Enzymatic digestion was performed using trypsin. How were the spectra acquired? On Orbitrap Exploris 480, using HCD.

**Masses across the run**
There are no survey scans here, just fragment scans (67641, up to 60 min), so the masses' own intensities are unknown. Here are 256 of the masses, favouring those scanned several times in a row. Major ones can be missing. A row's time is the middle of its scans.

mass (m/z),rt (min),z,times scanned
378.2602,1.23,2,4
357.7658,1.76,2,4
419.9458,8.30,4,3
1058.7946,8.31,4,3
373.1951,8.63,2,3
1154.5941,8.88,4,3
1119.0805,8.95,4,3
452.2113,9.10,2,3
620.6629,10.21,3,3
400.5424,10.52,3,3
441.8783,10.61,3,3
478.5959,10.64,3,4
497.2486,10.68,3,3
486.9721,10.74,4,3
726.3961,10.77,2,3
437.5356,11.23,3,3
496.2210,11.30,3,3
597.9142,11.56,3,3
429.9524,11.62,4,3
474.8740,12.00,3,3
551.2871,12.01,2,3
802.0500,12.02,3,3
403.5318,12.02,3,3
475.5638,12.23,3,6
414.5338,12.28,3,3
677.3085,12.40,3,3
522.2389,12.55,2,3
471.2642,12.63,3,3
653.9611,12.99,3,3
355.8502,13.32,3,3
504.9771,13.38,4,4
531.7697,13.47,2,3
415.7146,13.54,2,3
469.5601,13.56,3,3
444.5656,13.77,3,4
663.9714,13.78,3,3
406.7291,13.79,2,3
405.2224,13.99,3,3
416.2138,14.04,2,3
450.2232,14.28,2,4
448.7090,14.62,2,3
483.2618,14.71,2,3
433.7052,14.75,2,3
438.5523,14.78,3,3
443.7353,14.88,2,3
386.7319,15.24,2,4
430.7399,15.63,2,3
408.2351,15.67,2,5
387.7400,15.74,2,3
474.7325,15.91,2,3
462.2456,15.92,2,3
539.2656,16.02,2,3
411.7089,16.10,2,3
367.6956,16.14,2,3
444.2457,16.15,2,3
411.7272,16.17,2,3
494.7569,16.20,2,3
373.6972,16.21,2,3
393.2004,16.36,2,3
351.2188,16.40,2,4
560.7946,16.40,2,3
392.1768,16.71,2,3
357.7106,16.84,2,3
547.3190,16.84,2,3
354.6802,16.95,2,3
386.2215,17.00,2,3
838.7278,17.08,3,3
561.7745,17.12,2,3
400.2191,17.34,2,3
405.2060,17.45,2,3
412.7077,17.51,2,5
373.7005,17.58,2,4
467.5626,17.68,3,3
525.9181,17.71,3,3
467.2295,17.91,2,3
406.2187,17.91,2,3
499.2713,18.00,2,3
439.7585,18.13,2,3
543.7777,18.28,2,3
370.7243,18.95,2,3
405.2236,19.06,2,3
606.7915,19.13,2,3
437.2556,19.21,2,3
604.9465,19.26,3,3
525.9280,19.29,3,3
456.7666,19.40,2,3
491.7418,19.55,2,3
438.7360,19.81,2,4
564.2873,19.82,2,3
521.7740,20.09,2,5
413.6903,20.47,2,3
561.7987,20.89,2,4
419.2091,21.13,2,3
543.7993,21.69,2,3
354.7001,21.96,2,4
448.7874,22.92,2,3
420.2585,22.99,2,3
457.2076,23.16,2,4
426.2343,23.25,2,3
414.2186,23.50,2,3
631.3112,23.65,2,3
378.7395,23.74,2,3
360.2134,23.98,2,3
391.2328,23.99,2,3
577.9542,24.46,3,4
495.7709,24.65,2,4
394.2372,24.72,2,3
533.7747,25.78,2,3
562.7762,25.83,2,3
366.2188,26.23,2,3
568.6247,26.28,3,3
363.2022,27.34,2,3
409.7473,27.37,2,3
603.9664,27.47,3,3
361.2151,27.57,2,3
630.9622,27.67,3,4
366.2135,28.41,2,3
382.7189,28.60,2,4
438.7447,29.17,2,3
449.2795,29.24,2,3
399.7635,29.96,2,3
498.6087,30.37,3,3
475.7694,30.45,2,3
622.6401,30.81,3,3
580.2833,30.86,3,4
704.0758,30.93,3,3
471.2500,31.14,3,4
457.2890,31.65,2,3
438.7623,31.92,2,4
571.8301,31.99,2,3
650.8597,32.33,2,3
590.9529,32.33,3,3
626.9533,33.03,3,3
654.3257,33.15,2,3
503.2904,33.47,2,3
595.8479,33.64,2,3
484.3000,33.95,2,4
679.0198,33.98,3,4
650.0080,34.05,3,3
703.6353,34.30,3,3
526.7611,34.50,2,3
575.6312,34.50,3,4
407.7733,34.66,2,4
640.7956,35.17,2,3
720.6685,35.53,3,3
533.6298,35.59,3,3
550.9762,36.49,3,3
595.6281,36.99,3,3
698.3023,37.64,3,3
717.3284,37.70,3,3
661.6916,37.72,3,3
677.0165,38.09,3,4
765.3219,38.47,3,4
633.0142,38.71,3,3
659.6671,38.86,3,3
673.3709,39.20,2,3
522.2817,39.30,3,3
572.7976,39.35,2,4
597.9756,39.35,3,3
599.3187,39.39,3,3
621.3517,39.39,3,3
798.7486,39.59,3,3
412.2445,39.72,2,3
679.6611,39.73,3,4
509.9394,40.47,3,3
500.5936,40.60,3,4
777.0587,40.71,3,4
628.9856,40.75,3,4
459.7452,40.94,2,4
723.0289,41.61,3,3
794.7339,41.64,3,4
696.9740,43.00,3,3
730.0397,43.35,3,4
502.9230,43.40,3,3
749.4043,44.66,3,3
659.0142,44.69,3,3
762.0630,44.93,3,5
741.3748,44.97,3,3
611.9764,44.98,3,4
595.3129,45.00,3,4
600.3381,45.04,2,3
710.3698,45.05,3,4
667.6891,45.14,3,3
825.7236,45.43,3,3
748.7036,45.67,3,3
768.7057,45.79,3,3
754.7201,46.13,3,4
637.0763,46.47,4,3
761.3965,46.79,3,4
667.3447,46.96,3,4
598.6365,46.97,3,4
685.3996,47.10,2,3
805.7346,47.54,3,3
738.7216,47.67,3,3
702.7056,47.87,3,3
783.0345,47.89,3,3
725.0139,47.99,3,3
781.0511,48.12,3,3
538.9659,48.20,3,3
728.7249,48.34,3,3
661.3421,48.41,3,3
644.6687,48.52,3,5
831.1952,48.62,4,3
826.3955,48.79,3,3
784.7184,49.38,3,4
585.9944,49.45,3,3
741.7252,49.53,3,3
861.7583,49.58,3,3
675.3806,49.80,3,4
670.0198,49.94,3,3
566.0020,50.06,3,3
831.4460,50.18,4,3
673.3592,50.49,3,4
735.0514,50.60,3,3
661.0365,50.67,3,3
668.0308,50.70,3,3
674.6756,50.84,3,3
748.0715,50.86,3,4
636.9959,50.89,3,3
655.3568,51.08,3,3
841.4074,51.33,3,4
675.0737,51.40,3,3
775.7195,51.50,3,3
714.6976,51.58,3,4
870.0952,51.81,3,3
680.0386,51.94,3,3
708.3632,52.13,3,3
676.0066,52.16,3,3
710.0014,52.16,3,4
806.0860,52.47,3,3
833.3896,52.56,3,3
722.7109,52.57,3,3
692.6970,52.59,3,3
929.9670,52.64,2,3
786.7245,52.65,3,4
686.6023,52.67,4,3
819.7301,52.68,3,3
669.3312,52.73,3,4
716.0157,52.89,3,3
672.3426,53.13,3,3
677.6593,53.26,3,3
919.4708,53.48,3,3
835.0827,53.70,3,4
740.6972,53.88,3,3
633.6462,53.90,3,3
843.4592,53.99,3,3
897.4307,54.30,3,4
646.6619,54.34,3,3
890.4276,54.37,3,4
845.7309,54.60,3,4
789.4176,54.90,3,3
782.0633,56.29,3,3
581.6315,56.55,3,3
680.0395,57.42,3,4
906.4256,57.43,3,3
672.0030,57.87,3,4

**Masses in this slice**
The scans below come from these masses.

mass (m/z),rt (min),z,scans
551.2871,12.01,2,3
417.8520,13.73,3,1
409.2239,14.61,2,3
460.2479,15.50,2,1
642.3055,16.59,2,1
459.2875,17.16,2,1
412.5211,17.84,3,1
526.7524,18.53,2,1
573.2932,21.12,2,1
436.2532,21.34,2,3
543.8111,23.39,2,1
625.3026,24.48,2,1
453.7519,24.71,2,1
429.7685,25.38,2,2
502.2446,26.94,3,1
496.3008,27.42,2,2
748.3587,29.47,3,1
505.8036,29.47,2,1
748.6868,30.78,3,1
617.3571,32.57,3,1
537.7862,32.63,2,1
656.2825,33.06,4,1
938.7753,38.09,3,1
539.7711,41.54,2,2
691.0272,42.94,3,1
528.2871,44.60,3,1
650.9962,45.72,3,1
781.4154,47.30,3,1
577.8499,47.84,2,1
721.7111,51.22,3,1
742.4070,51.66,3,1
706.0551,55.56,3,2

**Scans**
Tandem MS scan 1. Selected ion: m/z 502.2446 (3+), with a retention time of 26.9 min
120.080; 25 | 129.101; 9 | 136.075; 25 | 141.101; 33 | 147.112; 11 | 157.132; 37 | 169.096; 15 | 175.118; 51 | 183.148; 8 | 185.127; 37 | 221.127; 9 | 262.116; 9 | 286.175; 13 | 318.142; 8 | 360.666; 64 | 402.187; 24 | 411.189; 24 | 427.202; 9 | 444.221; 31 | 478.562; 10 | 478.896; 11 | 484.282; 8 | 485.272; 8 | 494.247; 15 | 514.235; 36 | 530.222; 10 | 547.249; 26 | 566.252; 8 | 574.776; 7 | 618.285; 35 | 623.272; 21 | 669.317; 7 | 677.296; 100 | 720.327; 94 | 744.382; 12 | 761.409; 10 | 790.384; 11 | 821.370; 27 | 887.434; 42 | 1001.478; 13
Proposed peptide: APSTFNPLYSHDR (0.99)
Matched peaks:
- immonium F, 120.080
- immonium Y, 136.075
- a2+, 141.101
- b2+, 169.096
- y1+, 175.118
- int(FN), 262.116
- y3+, 427.202
- y7++, 444.221
- y12+++, 478.562
- y12+++ 13C, 478.896
- y4+, 514.235
- int(PSTFN), 547.249
- y9++, 574.776
- b6+, 618.285
- y5+, 677.296
- y6+, 790.384
- y7+, 887.434
- y8+, 1001.478

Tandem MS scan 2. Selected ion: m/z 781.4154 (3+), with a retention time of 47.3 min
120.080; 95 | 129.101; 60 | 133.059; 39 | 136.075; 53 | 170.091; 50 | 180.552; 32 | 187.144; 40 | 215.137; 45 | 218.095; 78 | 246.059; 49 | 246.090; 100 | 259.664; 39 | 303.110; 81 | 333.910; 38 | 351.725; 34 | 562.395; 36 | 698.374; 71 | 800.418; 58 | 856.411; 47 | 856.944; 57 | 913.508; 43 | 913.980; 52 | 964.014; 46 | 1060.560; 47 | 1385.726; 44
Proposed peptide: NMGITLLDVNFQAARPPEEVK (0.90)
Matched peaks:
- immonium F, 120.080
- y1-H2O+, 129.101
- int(IT-CO), 187.144
- int(IT), 215.137
- a2+, 218.095
- b2+, 246.090
- b3+, 303.110
- y6+, 698.374
- y14++, 800.418
- y15++, 856.944
- y16++, 913.508
- y17++, 964.014
- y12+, 1385.726

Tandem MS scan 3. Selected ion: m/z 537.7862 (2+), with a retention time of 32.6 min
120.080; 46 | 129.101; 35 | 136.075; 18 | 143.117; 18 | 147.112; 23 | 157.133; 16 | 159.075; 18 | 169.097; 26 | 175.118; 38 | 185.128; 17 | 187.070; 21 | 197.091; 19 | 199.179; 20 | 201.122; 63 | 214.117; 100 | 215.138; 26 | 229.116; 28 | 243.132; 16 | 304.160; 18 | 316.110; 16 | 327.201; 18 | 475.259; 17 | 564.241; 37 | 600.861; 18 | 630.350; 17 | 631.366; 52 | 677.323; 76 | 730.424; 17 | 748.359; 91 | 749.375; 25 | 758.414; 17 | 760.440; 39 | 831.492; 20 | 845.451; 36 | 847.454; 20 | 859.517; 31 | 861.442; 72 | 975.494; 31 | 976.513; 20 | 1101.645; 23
Proposed peptide: VNLALMEER (0.99)
Matched peaks:
- y1+, 175.118
- b2-NH3+, 197.091
- b2+, 214.117
- y2+, 304.160
- b3+, 327.201
- y4+, 564.241
- y5+, 677.323
- y6+, 748.359
- y7+, 861.442
- y8+, 975.494

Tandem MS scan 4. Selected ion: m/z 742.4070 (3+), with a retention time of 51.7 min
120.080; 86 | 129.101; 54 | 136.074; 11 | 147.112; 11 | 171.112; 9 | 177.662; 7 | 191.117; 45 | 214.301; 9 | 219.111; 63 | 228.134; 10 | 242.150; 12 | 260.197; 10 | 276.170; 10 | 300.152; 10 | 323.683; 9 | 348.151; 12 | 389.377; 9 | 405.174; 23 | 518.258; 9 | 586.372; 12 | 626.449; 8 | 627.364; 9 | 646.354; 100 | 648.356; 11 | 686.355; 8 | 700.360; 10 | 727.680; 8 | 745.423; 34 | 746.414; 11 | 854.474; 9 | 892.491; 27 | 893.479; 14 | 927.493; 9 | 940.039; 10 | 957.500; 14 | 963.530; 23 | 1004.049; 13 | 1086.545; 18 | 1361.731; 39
Proposed peptide: none found

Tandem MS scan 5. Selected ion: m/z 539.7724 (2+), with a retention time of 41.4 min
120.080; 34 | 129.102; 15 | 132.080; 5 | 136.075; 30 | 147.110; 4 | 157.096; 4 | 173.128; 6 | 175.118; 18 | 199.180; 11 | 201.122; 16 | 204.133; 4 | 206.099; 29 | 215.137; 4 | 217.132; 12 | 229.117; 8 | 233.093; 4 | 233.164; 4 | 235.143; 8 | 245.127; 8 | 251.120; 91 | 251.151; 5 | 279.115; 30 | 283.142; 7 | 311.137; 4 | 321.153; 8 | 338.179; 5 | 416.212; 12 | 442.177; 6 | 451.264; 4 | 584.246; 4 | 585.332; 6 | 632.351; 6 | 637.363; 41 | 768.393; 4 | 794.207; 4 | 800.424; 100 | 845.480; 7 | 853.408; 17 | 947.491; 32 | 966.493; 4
Proposed peptide: MFYVSLYR (0.99)
Matched peaks:
- immonium F, 120.080
- immonium Y, 136.075
- int(SL-CO), 173.128
- y1+, 175.118
- int(SL), 201.122
- a2+, 251.120
- b2+, 279.115
- int(FY-CO), 283.142
- int(FY), 311.137
- y2-NH3+, 321.153
- y2+, 338.179
- b3+, 442.177
- y3+, 451.264
- y5+, 637.363
- y6+, 800.424
- y7+, 947.491

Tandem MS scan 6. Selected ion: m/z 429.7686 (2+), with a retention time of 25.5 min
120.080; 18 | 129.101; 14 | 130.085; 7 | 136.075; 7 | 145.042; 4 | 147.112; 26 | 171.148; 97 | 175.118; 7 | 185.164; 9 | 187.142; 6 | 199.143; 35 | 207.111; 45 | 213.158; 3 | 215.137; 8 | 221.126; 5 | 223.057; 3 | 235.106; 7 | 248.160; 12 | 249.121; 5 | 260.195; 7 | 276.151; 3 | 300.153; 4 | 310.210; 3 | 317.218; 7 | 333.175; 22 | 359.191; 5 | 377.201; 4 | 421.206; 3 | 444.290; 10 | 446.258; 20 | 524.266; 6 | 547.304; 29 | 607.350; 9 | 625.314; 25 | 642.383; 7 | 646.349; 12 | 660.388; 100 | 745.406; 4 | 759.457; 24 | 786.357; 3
Proposed peptide: VVLTIGEK (0.99)
Matched peaks:
- y1-H2O+, 129.101
- y1-NH3+, 130.085
- y1+, 147.112
- a2+, 171.148
- int(VL-CO), 185.164
- int(LT-CO), 187.142
- b2+, 199.143
- int(VL), 213.158
- int(LT), 215.137
- y2+, 276.151
- int(IGE), 300.153
- y3+, 333.175
- y4+, 446.258
- y5+, 547.304
- y6-H2O+, 642.383
- y6+, 660.388
- y7+, 759.457

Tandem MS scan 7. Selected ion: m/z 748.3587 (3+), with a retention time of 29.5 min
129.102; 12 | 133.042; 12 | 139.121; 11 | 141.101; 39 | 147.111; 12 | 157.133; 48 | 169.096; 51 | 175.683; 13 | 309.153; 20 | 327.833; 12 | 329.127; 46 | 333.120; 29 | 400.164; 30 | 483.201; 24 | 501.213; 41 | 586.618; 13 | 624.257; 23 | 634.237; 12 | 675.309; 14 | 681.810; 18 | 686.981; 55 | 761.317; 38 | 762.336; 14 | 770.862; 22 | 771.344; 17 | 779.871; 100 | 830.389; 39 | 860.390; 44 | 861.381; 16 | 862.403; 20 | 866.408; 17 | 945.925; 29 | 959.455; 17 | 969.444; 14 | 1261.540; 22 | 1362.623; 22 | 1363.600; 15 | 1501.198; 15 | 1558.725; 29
Proposed peptide: ALPAC(+57.02)ATPVTNGMVVHTC(+57.02)SEK (0.90)
Matched peaks:
- y1-H2O+, 129.102
- immonium C(cam), 133.042
- int(PA-CO), 141.101
- y1+, 147.111
- a2+, 157.133
- int(PA), 169.096
- int(PAC(+57.02)), 329.127
- int(C(+57.02)AT), 333.120
- int(PAC(+57.02)A), 400.164
- int(PAC(+57.02)AT), 501.213
- y5+, 624.257
- y12++, 681.810
- y19+++, 686.981
- y6+, 761.317
- y14-H2O++, 770.862
- y14-NH3++, 771.344
- y14++, 779.871
- y15++, 830.389
- y7+, 860.390
- y17++, 945.925
- y8+, 959.455
- y11+, 1261.540
- y12+, 1362.623
- y14+, 1558.725

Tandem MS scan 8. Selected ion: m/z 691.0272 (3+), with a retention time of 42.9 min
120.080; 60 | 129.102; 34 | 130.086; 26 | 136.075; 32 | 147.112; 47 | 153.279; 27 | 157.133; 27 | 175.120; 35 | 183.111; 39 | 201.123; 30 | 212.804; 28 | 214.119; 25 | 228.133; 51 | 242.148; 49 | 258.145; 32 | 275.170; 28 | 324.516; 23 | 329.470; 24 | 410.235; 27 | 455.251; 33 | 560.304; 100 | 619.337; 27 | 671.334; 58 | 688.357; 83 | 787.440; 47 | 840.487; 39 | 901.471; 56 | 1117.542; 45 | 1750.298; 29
Proposed peptide: GALGGVLGSLESENVQGEVQK (0.90)
Matched peaks:
- y1-H2O+, 129.102
- y1-NH3+, 130.086
- y1+, 147.112
- int(SL-H2O), 183.111
- int(SL), 201.123
- int(NV), 214.119
- int(VQ), 228.133
- b3+, 242.148
- y2-NH3+, 258.145
- y2+, 275.170
- y5+, 560.304
- y6-NH3+, 671.334
- y6+, 688.357
- y8+, 901.471
- y10+, 1117.542

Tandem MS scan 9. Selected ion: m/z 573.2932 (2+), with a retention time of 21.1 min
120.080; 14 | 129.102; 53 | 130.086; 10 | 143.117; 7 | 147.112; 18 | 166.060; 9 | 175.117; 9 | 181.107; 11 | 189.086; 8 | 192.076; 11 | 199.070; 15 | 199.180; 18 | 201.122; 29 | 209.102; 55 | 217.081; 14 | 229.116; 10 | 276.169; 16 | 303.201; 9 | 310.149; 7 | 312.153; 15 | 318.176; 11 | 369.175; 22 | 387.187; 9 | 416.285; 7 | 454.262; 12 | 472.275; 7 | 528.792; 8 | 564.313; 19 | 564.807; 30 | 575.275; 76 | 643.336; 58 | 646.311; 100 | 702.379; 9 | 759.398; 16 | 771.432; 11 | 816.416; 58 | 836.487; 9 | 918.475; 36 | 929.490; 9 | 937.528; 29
Proposed peptide: ESLGIAPSSER (0.99)
Matched peaks:
- y1+, 175.117
- a2+, 189.086
- b2-H2O+, 199.070
- int(SL), 201.122
- b2+, 217.081
- b3-H2O+, 312.153
- b4-H2O+, 369.175
- b4+, 387.187
- y5+, 575.275
- y6+, 646.311
- y7+, 759.398
- y8+, 816.416
- y9+, 929.490

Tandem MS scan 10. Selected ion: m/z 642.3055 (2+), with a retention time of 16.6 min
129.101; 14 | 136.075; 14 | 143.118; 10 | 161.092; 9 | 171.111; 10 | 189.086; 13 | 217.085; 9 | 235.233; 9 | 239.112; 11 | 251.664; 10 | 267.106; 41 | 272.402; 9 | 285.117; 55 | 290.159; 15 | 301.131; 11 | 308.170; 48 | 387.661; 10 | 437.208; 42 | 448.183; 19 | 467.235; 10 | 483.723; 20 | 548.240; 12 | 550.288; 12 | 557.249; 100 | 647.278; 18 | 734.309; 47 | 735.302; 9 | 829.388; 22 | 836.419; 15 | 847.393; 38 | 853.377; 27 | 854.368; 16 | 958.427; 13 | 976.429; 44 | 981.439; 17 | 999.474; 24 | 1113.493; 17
Proposed peptide: AVHELSAQYHE (0.99)
Matched peaks:
- immonium Y, 136.075
- a2+, 143.118
- b2+, 171.111
- y2-H2O+, 267.106
- y2+, 285.117
- b3-H2O+, 290.159
- b3+, 308.170
- b4+, 437.208
- y3+, 448.183
- y9-H2O++, 548.240
- b5+, 550.288
- y9++, 557.249
- y5+, 647.278
- y6+, 734.309
- y7-H2O+, 829.388
- b8+, 836.419
- y7+, 847.393
- y8-H2O+, 958.427
- y8+, 976.429
- b9+, 999.474
- y9+, 1113.493

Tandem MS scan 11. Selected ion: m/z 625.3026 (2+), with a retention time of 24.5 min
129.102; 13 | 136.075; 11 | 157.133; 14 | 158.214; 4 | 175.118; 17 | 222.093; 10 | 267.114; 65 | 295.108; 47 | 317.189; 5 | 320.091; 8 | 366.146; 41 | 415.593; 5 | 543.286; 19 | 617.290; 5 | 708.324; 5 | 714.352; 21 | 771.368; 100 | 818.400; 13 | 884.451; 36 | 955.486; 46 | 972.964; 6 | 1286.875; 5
Proposed peptide: MYAIGGNPEAAR (0.99)
Matched peaks:
- immonium Y, 136.075
- y1+, 175.118
- a2+, 267.114
- b2+, 295.108
- y3+, 317.189
- b3+, 366.146
- y5+, 543.286
- y7+, 714.352
- y8+, 771.368
- y9+, 884.451
- y10+, 955.486

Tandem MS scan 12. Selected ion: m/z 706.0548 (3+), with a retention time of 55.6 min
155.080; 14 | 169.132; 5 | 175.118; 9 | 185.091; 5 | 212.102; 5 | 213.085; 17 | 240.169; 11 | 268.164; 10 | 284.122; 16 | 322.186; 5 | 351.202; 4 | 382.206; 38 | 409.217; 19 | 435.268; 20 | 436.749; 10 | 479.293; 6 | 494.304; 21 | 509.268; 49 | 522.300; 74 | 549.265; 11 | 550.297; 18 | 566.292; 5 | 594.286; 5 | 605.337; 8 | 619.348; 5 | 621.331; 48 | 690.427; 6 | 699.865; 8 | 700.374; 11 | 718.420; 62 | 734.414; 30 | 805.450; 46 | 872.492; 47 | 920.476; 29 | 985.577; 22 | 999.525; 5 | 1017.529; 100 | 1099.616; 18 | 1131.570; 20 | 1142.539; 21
Proposed peptide: LGTHIPVPGINPDALADLFR (0.99)
Matched peaks:
- int(PG), 155.080
- y1+, 175.118
- int(PD-CO), 185.091
- int(NP), 212.102
- int(PD), 213.085
- int(PGI), 268.164
- int(PDA), 284.122
- y2+, 322.186
- int(PVPG), 351.202
- int(PGIN), 382.206
- b4+, 409.217
- y3+, 435.268
- b9++, 436.749
- a5+, 494.304
- y9++, 509.268
- b5+, 522.300
- y4+, 550.297
- y10++, 566.292
- int(PGINPD), 594.286
- b6+, 619.348
- y5+, 621.331
- a7+, 690.427
- y13++, 699.865
- p-NH3+++, 700.374
- b7+, 718.420
- y6+, 734.414
- y7+, 805.450
- b9+, 872.492
- y8+, 920.476
- b10+, 985.577
- y9-H2O+, 999.525
- y9+, 1017.529
- b11+, 1099.616
- y10+, 1131.570

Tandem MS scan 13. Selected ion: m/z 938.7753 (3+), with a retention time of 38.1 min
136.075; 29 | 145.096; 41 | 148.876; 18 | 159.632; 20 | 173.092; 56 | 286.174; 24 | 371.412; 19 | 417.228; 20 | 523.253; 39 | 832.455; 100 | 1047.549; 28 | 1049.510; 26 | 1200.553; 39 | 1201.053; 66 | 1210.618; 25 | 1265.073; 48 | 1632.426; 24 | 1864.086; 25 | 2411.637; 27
Proposed peptide: no reliable match

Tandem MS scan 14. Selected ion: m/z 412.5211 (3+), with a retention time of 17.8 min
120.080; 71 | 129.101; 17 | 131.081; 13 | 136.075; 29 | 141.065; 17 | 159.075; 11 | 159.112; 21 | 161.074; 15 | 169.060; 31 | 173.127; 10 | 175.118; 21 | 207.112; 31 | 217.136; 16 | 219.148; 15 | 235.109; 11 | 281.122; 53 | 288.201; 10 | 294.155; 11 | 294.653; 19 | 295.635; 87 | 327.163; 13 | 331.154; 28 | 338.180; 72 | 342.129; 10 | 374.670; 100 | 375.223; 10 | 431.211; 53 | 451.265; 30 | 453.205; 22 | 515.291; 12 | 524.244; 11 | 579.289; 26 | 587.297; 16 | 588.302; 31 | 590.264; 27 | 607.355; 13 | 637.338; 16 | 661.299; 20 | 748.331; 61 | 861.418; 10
Proposed peptide: EGGMISAHDYR (0.99)
Matched peaks:
- immonium Y, 136.075
- a2+, 159.075
- b2-H2O+, 169.060
- y1+, 175.118
- y4++, 295.635
- y5++, 331.154
- y2+, 338.180
- y6++, 374.670
- y7++, 431.211
- y3+, 453.205
- y4+, 590.264
- y5+, 661.299
- y6+, 748.331
- y7+, 861.418

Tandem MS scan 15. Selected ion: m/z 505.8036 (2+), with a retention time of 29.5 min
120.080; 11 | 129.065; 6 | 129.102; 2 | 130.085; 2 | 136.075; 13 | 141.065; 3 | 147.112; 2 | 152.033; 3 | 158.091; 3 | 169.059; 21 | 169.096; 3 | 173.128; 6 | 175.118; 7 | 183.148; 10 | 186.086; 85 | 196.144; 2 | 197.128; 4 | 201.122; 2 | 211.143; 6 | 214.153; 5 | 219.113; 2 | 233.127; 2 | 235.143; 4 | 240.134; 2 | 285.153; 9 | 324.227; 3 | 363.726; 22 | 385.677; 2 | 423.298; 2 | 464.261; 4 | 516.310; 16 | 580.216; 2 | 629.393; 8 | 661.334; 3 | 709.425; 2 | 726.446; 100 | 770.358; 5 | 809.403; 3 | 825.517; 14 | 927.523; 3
Proposed peptide: GQVPILVER (0.99)
Matched peaks:
- a2+, 158.091
- b2-NH3+, 169.059
- y1+, 175.118
- int(PI-CO), 183.148
- b2+, 186.086
- int(VP), 197.128
- int(PI), 211.143
- b3+, 285.153
- int(PIL), 324.227
- y6++, 363.726
- y4+, 516.310
- y5+, 629.393
- y6-NH3+, 709.425
- y6+, 726.446
- y7+, 825.517

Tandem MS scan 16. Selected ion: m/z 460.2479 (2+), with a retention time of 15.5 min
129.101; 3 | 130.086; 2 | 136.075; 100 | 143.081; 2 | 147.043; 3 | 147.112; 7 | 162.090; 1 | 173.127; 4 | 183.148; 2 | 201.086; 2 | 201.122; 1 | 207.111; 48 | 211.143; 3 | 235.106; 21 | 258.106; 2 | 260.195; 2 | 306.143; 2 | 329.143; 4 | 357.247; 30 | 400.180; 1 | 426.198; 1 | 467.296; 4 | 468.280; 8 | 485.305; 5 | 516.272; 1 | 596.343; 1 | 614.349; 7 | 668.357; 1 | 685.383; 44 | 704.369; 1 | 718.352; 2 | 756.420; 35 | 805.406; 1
Proposed peptide: YAAEQPLK (0.99)
Matched peaks:
- y1-H2O+, 129.101
- y1-NH3+, 130.086
- immonium Y, 136.075
- int(AA), 143.081
- y1+, 147.112
- int(PL-CO), 183.148
- int(AE), 201.086
- a2+, 207.111
- int(PL), 211.143
- b2+, 235.106
- int(EQ), 258.106
- y2+, 260.195
- b3+, 306.143
- int(AEQ), 329.143
- y3+, 357.247
- int(AAEQ), 400.180
- int(AEQP), 426.198
- y4-H2O+, 467.296
- y4-NH3+, 468.280
- y4+, 485.305
- y5+, 614.349
- y6-NH3+, 668.357
- y6+, 685.383
- y7+, 756.420

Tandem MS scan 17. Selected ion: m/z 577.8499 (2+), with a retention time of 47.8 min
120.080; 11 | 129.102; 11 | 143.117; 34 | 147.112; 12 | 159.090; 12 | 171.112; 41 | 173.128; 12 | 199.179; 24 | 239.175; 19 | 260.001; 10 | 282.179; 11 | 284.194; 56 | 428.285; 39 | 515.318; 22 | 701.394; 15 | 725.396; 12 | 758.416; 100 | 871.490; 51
Proposed peptide: GLLLGWSPALK (0.99)
Matched peaks:
- y1-H2O+, 129.102
- a2+, 143.117
- y1+, 147.112
- immonium W, 159.090
- b2+, 171.112
- int(PAL), 282.179
- b3+, 284.194
- y4+, 428.285
- y5+, 515.318
- y6+, 701.394
- y7+, 758.416

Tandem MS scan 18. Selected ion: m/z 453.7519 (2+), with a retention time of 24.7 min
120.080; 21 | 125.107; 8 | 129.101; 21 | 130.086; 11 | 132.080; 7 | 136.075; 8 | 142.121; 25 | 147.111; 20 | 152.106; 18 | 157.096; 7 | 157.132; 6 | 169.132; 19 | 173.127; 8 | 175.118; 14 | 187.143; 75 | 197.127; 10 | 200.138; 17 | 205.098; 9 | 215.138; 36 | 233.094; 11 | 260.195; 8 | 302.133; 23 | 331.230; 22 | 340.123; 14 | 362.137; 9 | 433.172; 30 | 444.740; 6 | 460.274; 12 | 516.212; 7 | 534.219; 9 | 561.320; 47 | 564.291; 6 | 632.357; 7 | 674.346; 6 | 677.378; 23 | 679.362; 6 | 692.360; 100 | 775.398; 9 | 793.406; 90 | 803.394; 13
Proposed peptide: LTMTEAIK (0.99)
Matched peaks:
- y1-H2O+, 129.101
- y1-NH3+, 130.086
- y1+, 147.111
- a2+, 187.143
- b2-H2O+, 197.127
- int(TM-CO), 205.098
- b2+, 215.138
- int(TM), 233.094
- y2+, 260.195
- int(TEA), 302.133
- y3+, 331.230
- int(MTE), 362.137
- int(MTEA), 433.172
- p-H2O++, 444.740
- y4+, 460.274
- y5+, 561.320
- y6-H2O+, 674.346
- y6+, 692.360
- y7-H2O+, 775.398
- y7+, 793.406

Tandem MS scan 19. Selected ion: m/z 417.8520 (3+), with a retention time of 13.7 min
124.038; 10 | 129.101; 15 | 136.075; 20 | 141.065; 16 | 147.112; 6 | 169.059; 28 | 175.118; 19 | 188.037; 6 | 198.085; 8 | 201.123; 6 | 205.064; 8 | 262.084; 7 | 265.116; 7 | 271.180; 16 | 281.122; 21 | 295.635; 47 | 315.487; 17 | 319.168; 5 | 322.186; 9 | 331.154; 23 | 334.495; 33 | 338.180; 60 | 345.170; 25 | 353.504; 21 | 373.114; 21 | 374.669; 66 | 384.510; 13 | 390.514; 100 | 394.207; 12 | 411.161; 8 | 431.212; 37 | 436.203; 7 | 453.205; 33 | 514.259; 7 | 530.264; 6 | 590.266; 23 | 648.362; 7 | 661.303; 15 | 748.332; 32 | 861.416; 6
Relative to scan 14, the neutral mass is about 15.99 Da heavier. Shared peaks include that scan's y4+, y4++, y5+, y5++, y6+, y6++, y7+ and y7++.
Proposed peptide: EGGM(+15.99)ISAHDYR (0.99)
Matched peaks:
- immonium Y, 136.075
- b2-H2O+, 169.059
- y1+, 175.118
- int(IS), 201.123
- int(GM(+15.99)), 205.064
- int(GGM(+15.99)), 262.084
- y4++, 295.635
- y5++, 331.154
- y2+, 338.180
- b4-H2O+, 373.114
- y6++, 374.669
- int(SAHD), 411.161
- y7++, 431.212
- y3+, 453.205
- y4+, 590.266
- y5+, 661.303
- y6+, 748.332
- y7+, 861.416

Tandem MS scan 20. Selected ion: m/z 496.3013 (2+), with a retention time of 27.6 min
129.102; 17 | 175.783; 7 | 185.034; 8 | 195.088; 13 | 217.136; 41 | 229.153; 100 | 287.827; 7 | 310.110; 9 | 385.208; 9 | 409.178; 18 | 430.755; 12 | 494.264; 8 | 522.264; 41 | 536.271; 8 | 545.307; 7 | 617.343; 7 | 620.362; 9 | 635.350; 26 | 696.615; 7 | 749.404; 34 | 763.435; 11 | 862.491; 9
Proposed peptide: HGDVILKPL (0.99)
Matched peaks:
- b2+, 195.088
- y2+, 229.153
- b3+, 310.110
- int(GDVI), 385.208
- b4+, 409.178
- b8++, 430.755
- b5+, 522.264
- b6-H2O+, 617.343
- b6+, 635.350
- b7+, 763.435

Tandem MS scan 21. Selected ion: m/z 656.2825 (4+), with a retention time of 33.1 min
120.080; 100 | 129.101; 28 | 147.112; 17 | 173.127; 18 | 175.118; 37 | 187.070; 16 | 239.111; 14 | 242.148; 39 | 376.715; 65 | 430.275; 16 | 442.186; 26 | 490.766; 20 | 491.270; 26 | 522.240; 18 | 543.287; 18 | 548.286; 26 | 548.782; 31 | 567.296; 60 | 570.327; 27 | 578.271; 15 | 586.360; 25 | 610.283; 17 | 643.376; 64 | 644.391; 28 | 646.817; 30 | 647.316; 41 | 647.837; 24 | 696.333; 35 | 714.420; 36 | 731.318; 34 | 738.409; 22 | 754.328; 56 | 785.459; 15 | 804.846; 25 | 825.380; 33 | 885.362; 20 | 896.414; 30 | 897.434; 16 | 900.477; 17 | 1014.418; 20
Proposed peptide: THLGSEEMEFSESDFAEEPTHGR (0.99)
Matched peaks:
- immonium F, 120.080
- y1+, 175.118
- b2+, 239.111
- y9++, 522.240
- y5+, 567.296
- y6+, 696.333
- y13++, 731.318
- b7+, 754.328
- y14++, 804.846
- y7+, 825.380
- b8+, 885.362
- y8+, 896.414
- b9+, 1014.418

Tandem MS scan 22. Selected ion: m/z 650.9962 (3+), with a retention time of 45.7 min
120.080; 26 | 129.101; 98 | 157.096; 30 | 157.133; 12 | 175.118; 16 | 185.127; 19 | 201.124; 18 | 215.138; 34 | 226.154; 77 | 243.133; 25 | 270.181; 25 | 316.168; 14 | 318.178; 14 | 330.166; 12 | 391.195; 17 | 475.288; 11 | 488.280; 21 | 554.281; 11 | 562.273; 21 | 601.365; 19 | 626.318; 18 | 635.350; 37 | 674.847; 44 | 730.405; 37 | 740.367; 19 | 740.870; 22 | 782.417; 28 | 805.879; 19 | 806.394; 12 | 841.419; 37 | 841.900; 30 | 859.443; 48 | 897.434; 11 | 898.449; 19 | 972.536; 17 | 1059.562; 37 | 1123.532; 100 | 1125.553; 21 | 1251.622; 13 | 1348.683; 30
Proposed peptide: GVLAMMPKPEDFPYTVR (0.99)
Matched peaks:
- immonium F, 120.080
- a2+, 129.101
- b2+, 157.096
- int(LA-CO), 157.133
- y1+, 175.118
- int(LA), 185.127
- int(TV), 201.124
- int(PK), 226.154
- b3+, 270.181
- int(LAM), 316.168
- y5++, 318.178
- y9++, 562.273
- y10++, 626.318
- y5+, 635.350
- y11++, 674.847
- y12++, 740.367
- y12++ 13C, 740.870
- y6+, 782.417
- y13++, 805.879
- y7+, 897.434
- y9+, 1123.532
- y10+, 1251.622
- y11+, 1348.683

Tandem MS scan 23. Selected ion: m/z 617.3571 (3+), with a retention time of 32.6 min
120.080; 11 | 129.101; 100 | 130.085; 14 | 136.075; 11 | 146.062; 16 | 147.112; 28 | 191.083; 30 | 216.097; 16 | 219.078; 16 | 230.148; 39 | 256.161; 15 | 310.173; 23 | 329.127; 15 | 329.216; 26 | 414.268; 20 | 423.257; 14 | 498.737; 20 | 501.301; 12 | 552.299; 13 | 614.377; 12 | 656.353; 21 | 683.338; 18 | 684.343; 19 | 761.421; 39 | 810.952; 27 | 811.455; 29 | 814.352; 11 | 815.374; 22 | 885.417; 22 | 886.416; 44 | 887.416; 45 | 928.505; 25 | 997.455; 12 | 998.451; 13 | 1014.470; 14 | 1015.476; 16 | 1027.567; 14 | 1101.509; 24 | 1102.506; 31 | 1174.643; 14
Proposed peptide: TKVPLHFINAEVSPAVK (0.99)
Matched peaks:
- immonium F, 120.080
- y1-H2O+, 129.101
- y1-NH3+, 130.085
- y1+, 147.112
- b2+, 230.148
- b3+, 329.216
- y4+, 414.268
- y5+, 501.301
- y12++, 656.353
- y14++, 761.421
- y15++, 810.952
- y15++ 13C, 811.455
- y10+, 1027.567
- y11+, 1174.643

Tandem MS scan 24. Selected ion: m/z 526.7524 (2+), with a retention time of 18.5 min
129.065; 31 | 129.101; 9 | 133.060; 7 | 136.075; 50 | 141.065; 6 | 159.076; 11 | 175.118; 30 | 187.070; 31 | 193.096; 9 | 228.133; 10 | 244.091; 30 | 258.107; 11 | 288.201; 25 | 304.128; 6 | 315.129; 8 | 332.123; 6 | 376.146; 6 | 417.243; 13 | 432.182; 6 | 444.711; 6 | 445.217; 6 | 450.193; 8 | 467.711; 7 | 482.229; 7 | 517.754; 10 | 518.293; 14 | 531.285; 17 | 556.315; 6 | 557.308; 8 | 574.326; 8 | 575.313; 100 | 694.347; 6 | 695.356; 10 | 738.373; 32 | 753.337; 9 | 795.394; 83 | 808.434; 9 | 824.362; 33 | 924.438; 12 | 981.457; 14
Proposed peptide: AGEGYGTELR (0.99)
Matched peaks:
- b2+, 129.065
- immonium Y, 136.075
- int(GT-H2O), 141.065
- int(GT), 159.076
- y1+, 175.118
- int(GE), 187.070
- int(GEG), 244.091
- b3+, 258.107
- y2+, 288.201
- b4+, 315.129
- y3+, 417.243
- y9-H2O++, 482.229
- y4+, 518.293
- y5+, 575.313
- y6+, 738.373
- y7+, 795.394
- y8+, 924.438
- y9+, 981.457

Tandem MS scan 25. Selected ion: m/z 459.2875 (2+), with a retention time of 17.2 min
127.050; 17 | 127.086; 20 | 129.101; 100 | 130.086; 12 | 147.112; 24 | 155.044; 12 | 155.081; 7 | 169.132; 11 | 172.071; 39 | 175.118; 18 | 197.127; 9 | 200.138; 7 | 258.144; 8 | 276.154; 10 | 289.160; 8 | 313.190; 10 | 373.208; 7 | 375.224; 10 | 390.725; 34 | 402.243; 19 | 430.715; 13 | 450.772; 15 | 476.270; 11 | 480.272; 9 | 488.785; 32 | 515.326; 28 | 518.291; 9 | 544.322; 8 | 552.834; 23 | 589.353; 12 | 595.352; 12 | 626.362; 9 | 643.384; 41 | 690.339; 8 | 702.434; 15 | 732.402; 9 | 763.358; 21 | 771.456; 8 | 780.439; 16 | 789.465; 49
Proposed peptide: KSILTVEK (0.99)
Matched peaks:
- y1-H2O+, 129.101
- y1-NH3+, 130.086
- y1+, 147.112
- y2-H2O+, 258.144
- y2+, 276.154
- y3+, 375.224
- p-NH3++, 450.772
- y4+, 476.270
- y5+, 589.353
- y6+, 702.434
- b7+, 771.456
- y7+, 789.465

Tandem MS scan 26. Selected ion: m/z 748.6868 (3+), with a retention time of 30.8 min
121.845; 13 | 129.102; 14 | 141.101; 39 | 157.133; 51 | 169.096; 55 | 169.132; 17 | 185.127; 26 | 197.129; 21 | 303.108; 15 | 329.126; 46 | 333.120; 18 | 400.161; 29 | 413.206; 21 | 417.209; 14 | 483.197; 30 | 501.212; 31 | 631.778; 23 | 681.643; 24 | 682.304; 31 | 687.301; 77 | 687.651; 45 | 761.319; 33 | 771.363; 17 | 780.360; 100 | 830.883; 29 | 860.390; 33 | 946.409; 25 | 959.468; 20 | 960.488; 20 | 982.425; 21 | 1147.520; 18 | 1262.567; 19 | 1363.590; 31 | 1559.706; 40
Against scan 7, the neutral mass is about 0.98 Da heavier. Recurring here: that scan's y6+, y7+ and y8+. Moved by the same mass, divided by the ion's charge: that scan's y12+ to 1363.590, y12++ to 682.304, y14+ to 1559.706, y14++ to 780.360, y15++ to 830.883.
Proposed peptide: ALPAC(+57.02)ATPVTN(+0.98)GMVVHTC(+57.02)SEK (0.99)
Matched peaks:
- y1-H2O+, 129.102
- int(PA-CO), 141.101
- a2+, 157.133
- int(PA), 169.096
- int(PV-CO), 169.132
- b2+, 185.127
- int(PV), 197.129
- int(PAC(+57.02)), 329.126
- int(C(+57.02)AT), 333.120
- int(PAC(+57.02)A), 400.161
- int(PAC(+57.02)AT), 501.212
- y11++, 631.778
- y12++, 682.304
- y6+, 761.319
- y14-H2O++, 771.363
- y14++, 780.360
- y15++, 830.883
- y7+, 860.390
- y17++, 946.409
- y8+, 959.468
- y10+, 1147.520
- y11+, 1262.567
- y12+, 1363.590
- y14+, 1559.706

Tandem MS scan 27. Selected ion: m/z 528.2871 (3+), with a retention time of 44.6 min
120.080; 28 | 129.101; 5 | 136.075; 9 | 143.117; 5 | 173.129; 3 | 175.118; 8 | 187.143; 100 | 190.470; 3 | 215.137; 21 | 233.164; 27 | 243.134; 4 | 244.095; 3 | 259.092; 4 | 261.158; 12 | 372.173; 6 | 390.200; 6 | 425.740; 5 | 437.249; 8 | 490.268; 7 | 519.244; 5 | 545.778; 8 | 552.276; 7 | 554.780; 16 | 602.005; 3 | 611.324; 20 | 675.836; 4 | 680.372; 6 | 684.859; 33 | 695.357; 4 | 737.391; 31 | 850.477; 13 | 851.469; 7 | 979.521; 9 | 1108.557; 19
Proposed peptide: TLFLEEIGKDYVR (0.99)
Matched peaks:
- immonium F, 120.080
- immonium Y, 136.075
- y1+, 175.118
- a2+, 187.143
- b2+, 215.137
- int(LF-CO), 233.164
- int(LE), 243.134
- int(EE), 259.092
- int(LF), 261.158
- int(LEE), 372.173
- int(FLE), 390.200
- y7++, 425.740
- y3+, 437.249
- y8++, 490.268
- int(FLEE), 519.244
- y9-H2O++, 545.778
- y4+, 552.276
- y9++, 554.780
- y10++, 611.324
- y5+, 680.372
- y11++, 684.859
- y6+, 737.391
- y7+, 850.477
- y8+, 979.521
- y9+, 1108.557

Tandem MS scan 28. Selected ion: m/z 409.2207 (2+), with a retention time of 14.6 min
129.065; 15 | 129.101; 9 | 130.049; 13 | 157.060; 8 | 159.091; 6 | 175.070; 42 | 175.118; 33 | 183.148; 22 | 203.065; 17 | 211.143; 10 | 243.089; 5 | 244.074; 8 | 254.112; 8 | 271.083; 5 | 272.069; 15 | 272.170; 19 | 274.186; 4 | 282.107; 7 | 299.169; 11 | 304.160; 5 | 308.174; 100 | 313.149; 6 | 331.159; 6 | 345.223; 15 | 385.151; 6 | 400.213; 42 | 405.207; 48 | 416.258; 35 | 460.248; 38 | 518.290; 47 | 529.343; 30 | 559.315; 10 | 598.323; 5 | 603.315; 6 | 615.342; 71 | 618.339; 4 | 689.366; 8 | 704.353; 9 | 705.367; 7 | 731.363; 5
Proposed peptide: QC(+57.02)IAAVR (0.98)
Matched peaks:
- y1+, 175.118
- b2-H2O+, 271.083
- b2-NH3+, 272.069
- y2+, 274.186
- y3+, 345.223
- b3-NH3+, 385.151
- p-H2O++, 400.213
- y4+, 416.258
- y5+, 529.343
- y6+, 689.366

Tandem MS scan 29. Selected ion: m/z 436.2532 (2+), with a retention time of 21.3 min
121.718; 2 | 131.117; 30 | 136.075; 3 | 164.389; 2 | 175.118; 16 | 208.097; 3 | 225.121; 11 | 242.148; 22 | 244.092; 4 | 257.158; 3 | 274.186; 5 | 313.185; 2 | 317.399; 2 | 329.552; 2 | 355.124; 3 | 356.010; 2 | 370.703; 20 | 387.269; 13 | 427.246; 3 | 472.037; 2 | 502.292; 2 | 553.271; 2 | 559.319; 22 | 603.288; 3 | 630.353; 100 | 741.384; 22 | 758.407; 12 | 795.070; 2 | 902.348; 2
Proposed peptide: LQAGDIVR (0.99)
Matched peaks:
- y1+, 175.118
- b2-NH3+, 225.121
- b2+, 242.148
- int(AGD), 244.092
- y2-NH3+, 257.158
- y2+, 274.186
- b3+, 313.185
- y7-H2O++, 370.703
- y3+, 387.269
- p-H2O++, 427.246
- y4+, 502.292
- y5+, 559.319
- y6+, 630.353
- y7-NH3+, 741.384
- y7+, 758.407

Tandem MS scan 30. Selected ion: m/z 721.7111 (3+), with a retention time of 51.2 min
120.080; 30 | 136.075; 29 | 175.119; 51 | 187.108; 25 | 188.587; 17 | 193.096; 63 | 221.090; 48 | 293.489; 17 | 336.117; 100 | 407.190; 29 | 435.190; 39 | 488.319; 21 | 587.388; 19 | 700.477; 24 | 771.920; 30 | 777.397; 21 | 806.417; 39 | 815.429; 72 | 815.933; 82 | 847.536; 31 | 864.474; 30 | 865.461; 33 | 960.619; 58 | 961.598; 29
Proposed peptide: GYDVVSGGTDN(+0.98)HLFLVSLIR (0.75); else GYDVVSGGTDNHLFLVSLIR as its M+1 isotope (0.15)
Matched peaks (best match):
- immonium F, 120.080
- immonium Y, 136.075
- y1+, 175.119
- int(VS), 187.108
- a2+, 193.096
- b2+, 221.090
- b3+, 336.117
- a4+, 407.190
- b4+, 435.190
- y4+, 488.319
- y5+, 587.388
- y6+, 700.477
- y14++, 771.920
- y15-H2O++, 806.417
- y15++, 815.429
- y15++ 13C, 815.933
- y7+, 847.536
- y8+, 960.619

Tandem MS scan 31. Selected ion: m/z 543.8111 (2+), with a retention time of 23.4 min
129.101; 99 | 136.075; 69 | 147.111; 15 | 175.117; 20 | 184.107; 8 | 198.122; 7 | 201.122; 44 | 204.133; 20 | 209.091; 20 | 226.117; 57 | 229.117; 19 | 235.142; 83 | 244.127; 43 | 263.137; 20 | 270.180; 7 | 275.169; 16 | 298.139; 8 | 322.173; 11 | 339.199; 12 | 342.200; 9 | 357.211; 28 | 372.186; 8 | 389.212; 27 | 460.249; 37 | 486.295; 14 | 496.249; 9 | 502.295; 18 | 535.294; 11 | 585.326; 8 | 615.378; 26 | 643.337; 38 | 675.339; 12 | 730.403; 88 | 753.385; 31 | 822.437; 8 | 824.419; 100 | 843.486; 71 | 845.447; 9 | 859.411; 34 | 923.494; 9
Proposed peptide: DKIDLINAGK (0.99)
Matched peaks:
- y1-H2O+, 129.101
- y1+, 147.111
- y2+, 204.133
- b2-H2O+, 226.117
- b2+, 244.127
- y3+, 275.169
- b3-H2O+, 339.199
- int(IDL), 342.200
- b3+, 357.211
- y4-NH3+, 372.186
- y4+, 389.212
- y9++, 486.295
- y5+, 502.295
- p-NH3++, 535.294
- y6+, 615.378
- y7+, 730.403
- y8+, 843.486

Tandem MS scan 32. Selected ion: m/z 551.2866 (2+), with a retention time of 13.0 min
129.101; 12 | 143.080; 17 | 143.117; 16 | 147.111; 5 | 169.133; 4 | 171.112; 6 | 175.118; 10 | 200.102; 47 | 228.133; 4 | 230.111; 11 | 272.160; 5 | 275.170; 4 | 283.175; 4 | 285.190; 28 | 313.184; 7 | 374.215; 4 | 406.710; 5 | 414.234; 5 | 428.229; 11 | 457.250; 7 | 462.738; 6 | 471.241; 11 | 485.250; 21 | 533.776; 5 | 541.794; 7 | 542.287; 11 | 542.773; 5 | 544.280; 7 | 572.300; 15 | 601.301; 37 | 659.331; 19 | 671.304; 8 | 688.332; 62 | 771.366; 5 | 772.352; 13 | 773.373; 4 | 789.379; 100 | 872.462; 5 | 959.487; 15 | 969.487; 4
Proposed peptide: AAGLTSGSARPN (0.99)
Matched peaks:
- b2+, 143.080
- int(GL-CO), 143.117
- int(GL), 171.112
- b3+, 200.102
- y2+, 230.111
- int(GLT), 272.160
- a4+, 285.190
- b4+, 313.184
- b5+, 414.234
- y4+, 457.250
- y10-H2O++, 471.241
- b11++, 485.250
- p-NH3++, 542.773
- y5+, 544.280
- y6+, 601.301
- y7-NH3+, 671.304
- y7+, 688.332
- y8-H2O+, 771.366
- y8-NH3+, 772.352
- y8+, 789.379
- b10+, 872.462
- y10+, 959.487

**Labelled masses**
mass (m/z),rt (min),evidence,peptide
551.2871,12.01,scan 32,AAGLTSGSARPN
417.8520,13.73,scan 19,EGGM(+15.99)ISAHDYR
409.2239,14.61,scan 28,QC(+57.02)IAAVR
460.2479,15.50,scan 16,YAAEQPLK
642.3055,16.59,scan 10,AVHELSAQYHE
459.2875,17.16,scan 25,KSILTVEK
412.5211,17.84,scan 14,EGGMISAHDYR
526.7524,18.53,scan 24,AGEGYGTELR
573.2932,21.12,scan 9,ESLGIAPSSER
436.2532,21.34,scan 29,LQAGDIVR
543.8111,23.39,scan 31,DKIDLINAGK
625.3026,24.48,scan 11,MYAIGGNPEAAR
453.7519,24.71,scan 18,LTMTEAIK
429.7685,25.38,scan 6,VVLTIGEK
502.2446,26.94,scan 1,APSTFNPLYSHDR
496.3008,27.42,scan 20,HGDVILKPL
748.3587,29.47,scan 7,ALPAC(+57.02)ATPVTNGMVVHTC(+57.02)SEK
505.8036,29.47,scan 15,GQVPILVER
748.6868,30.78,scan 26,ALPAC(+57.02)ATPVTN(+0.98)GMVVHTC(+57.02)SEK
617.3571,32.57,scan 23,TKVPLHFINAEVSPAVK
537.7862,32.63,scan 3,VNLALMEER
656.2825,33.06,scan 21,THLGSEEMEFSESDFAEEPTHGR
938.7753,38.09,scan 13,no label
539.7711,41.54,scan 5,MFYVSLYR
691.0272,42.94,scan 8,GALGGVLGSLESENVQGEVQK
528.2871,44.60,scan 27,TLFLEEIGKDYVR
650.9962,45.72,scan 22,GVLAMMPKPEDFPYTVR
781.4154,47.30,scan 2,NMGITLLDVNFQAARPPEEVK
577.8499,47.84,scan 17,GLLLGWSPALK
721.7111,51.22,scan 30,GYDVVSGGTDN(+0.98)HLFLVSLIR (uncertain)
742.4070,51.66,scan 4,no label
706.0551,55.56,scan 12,LGTHIPVPGINPDALADLFR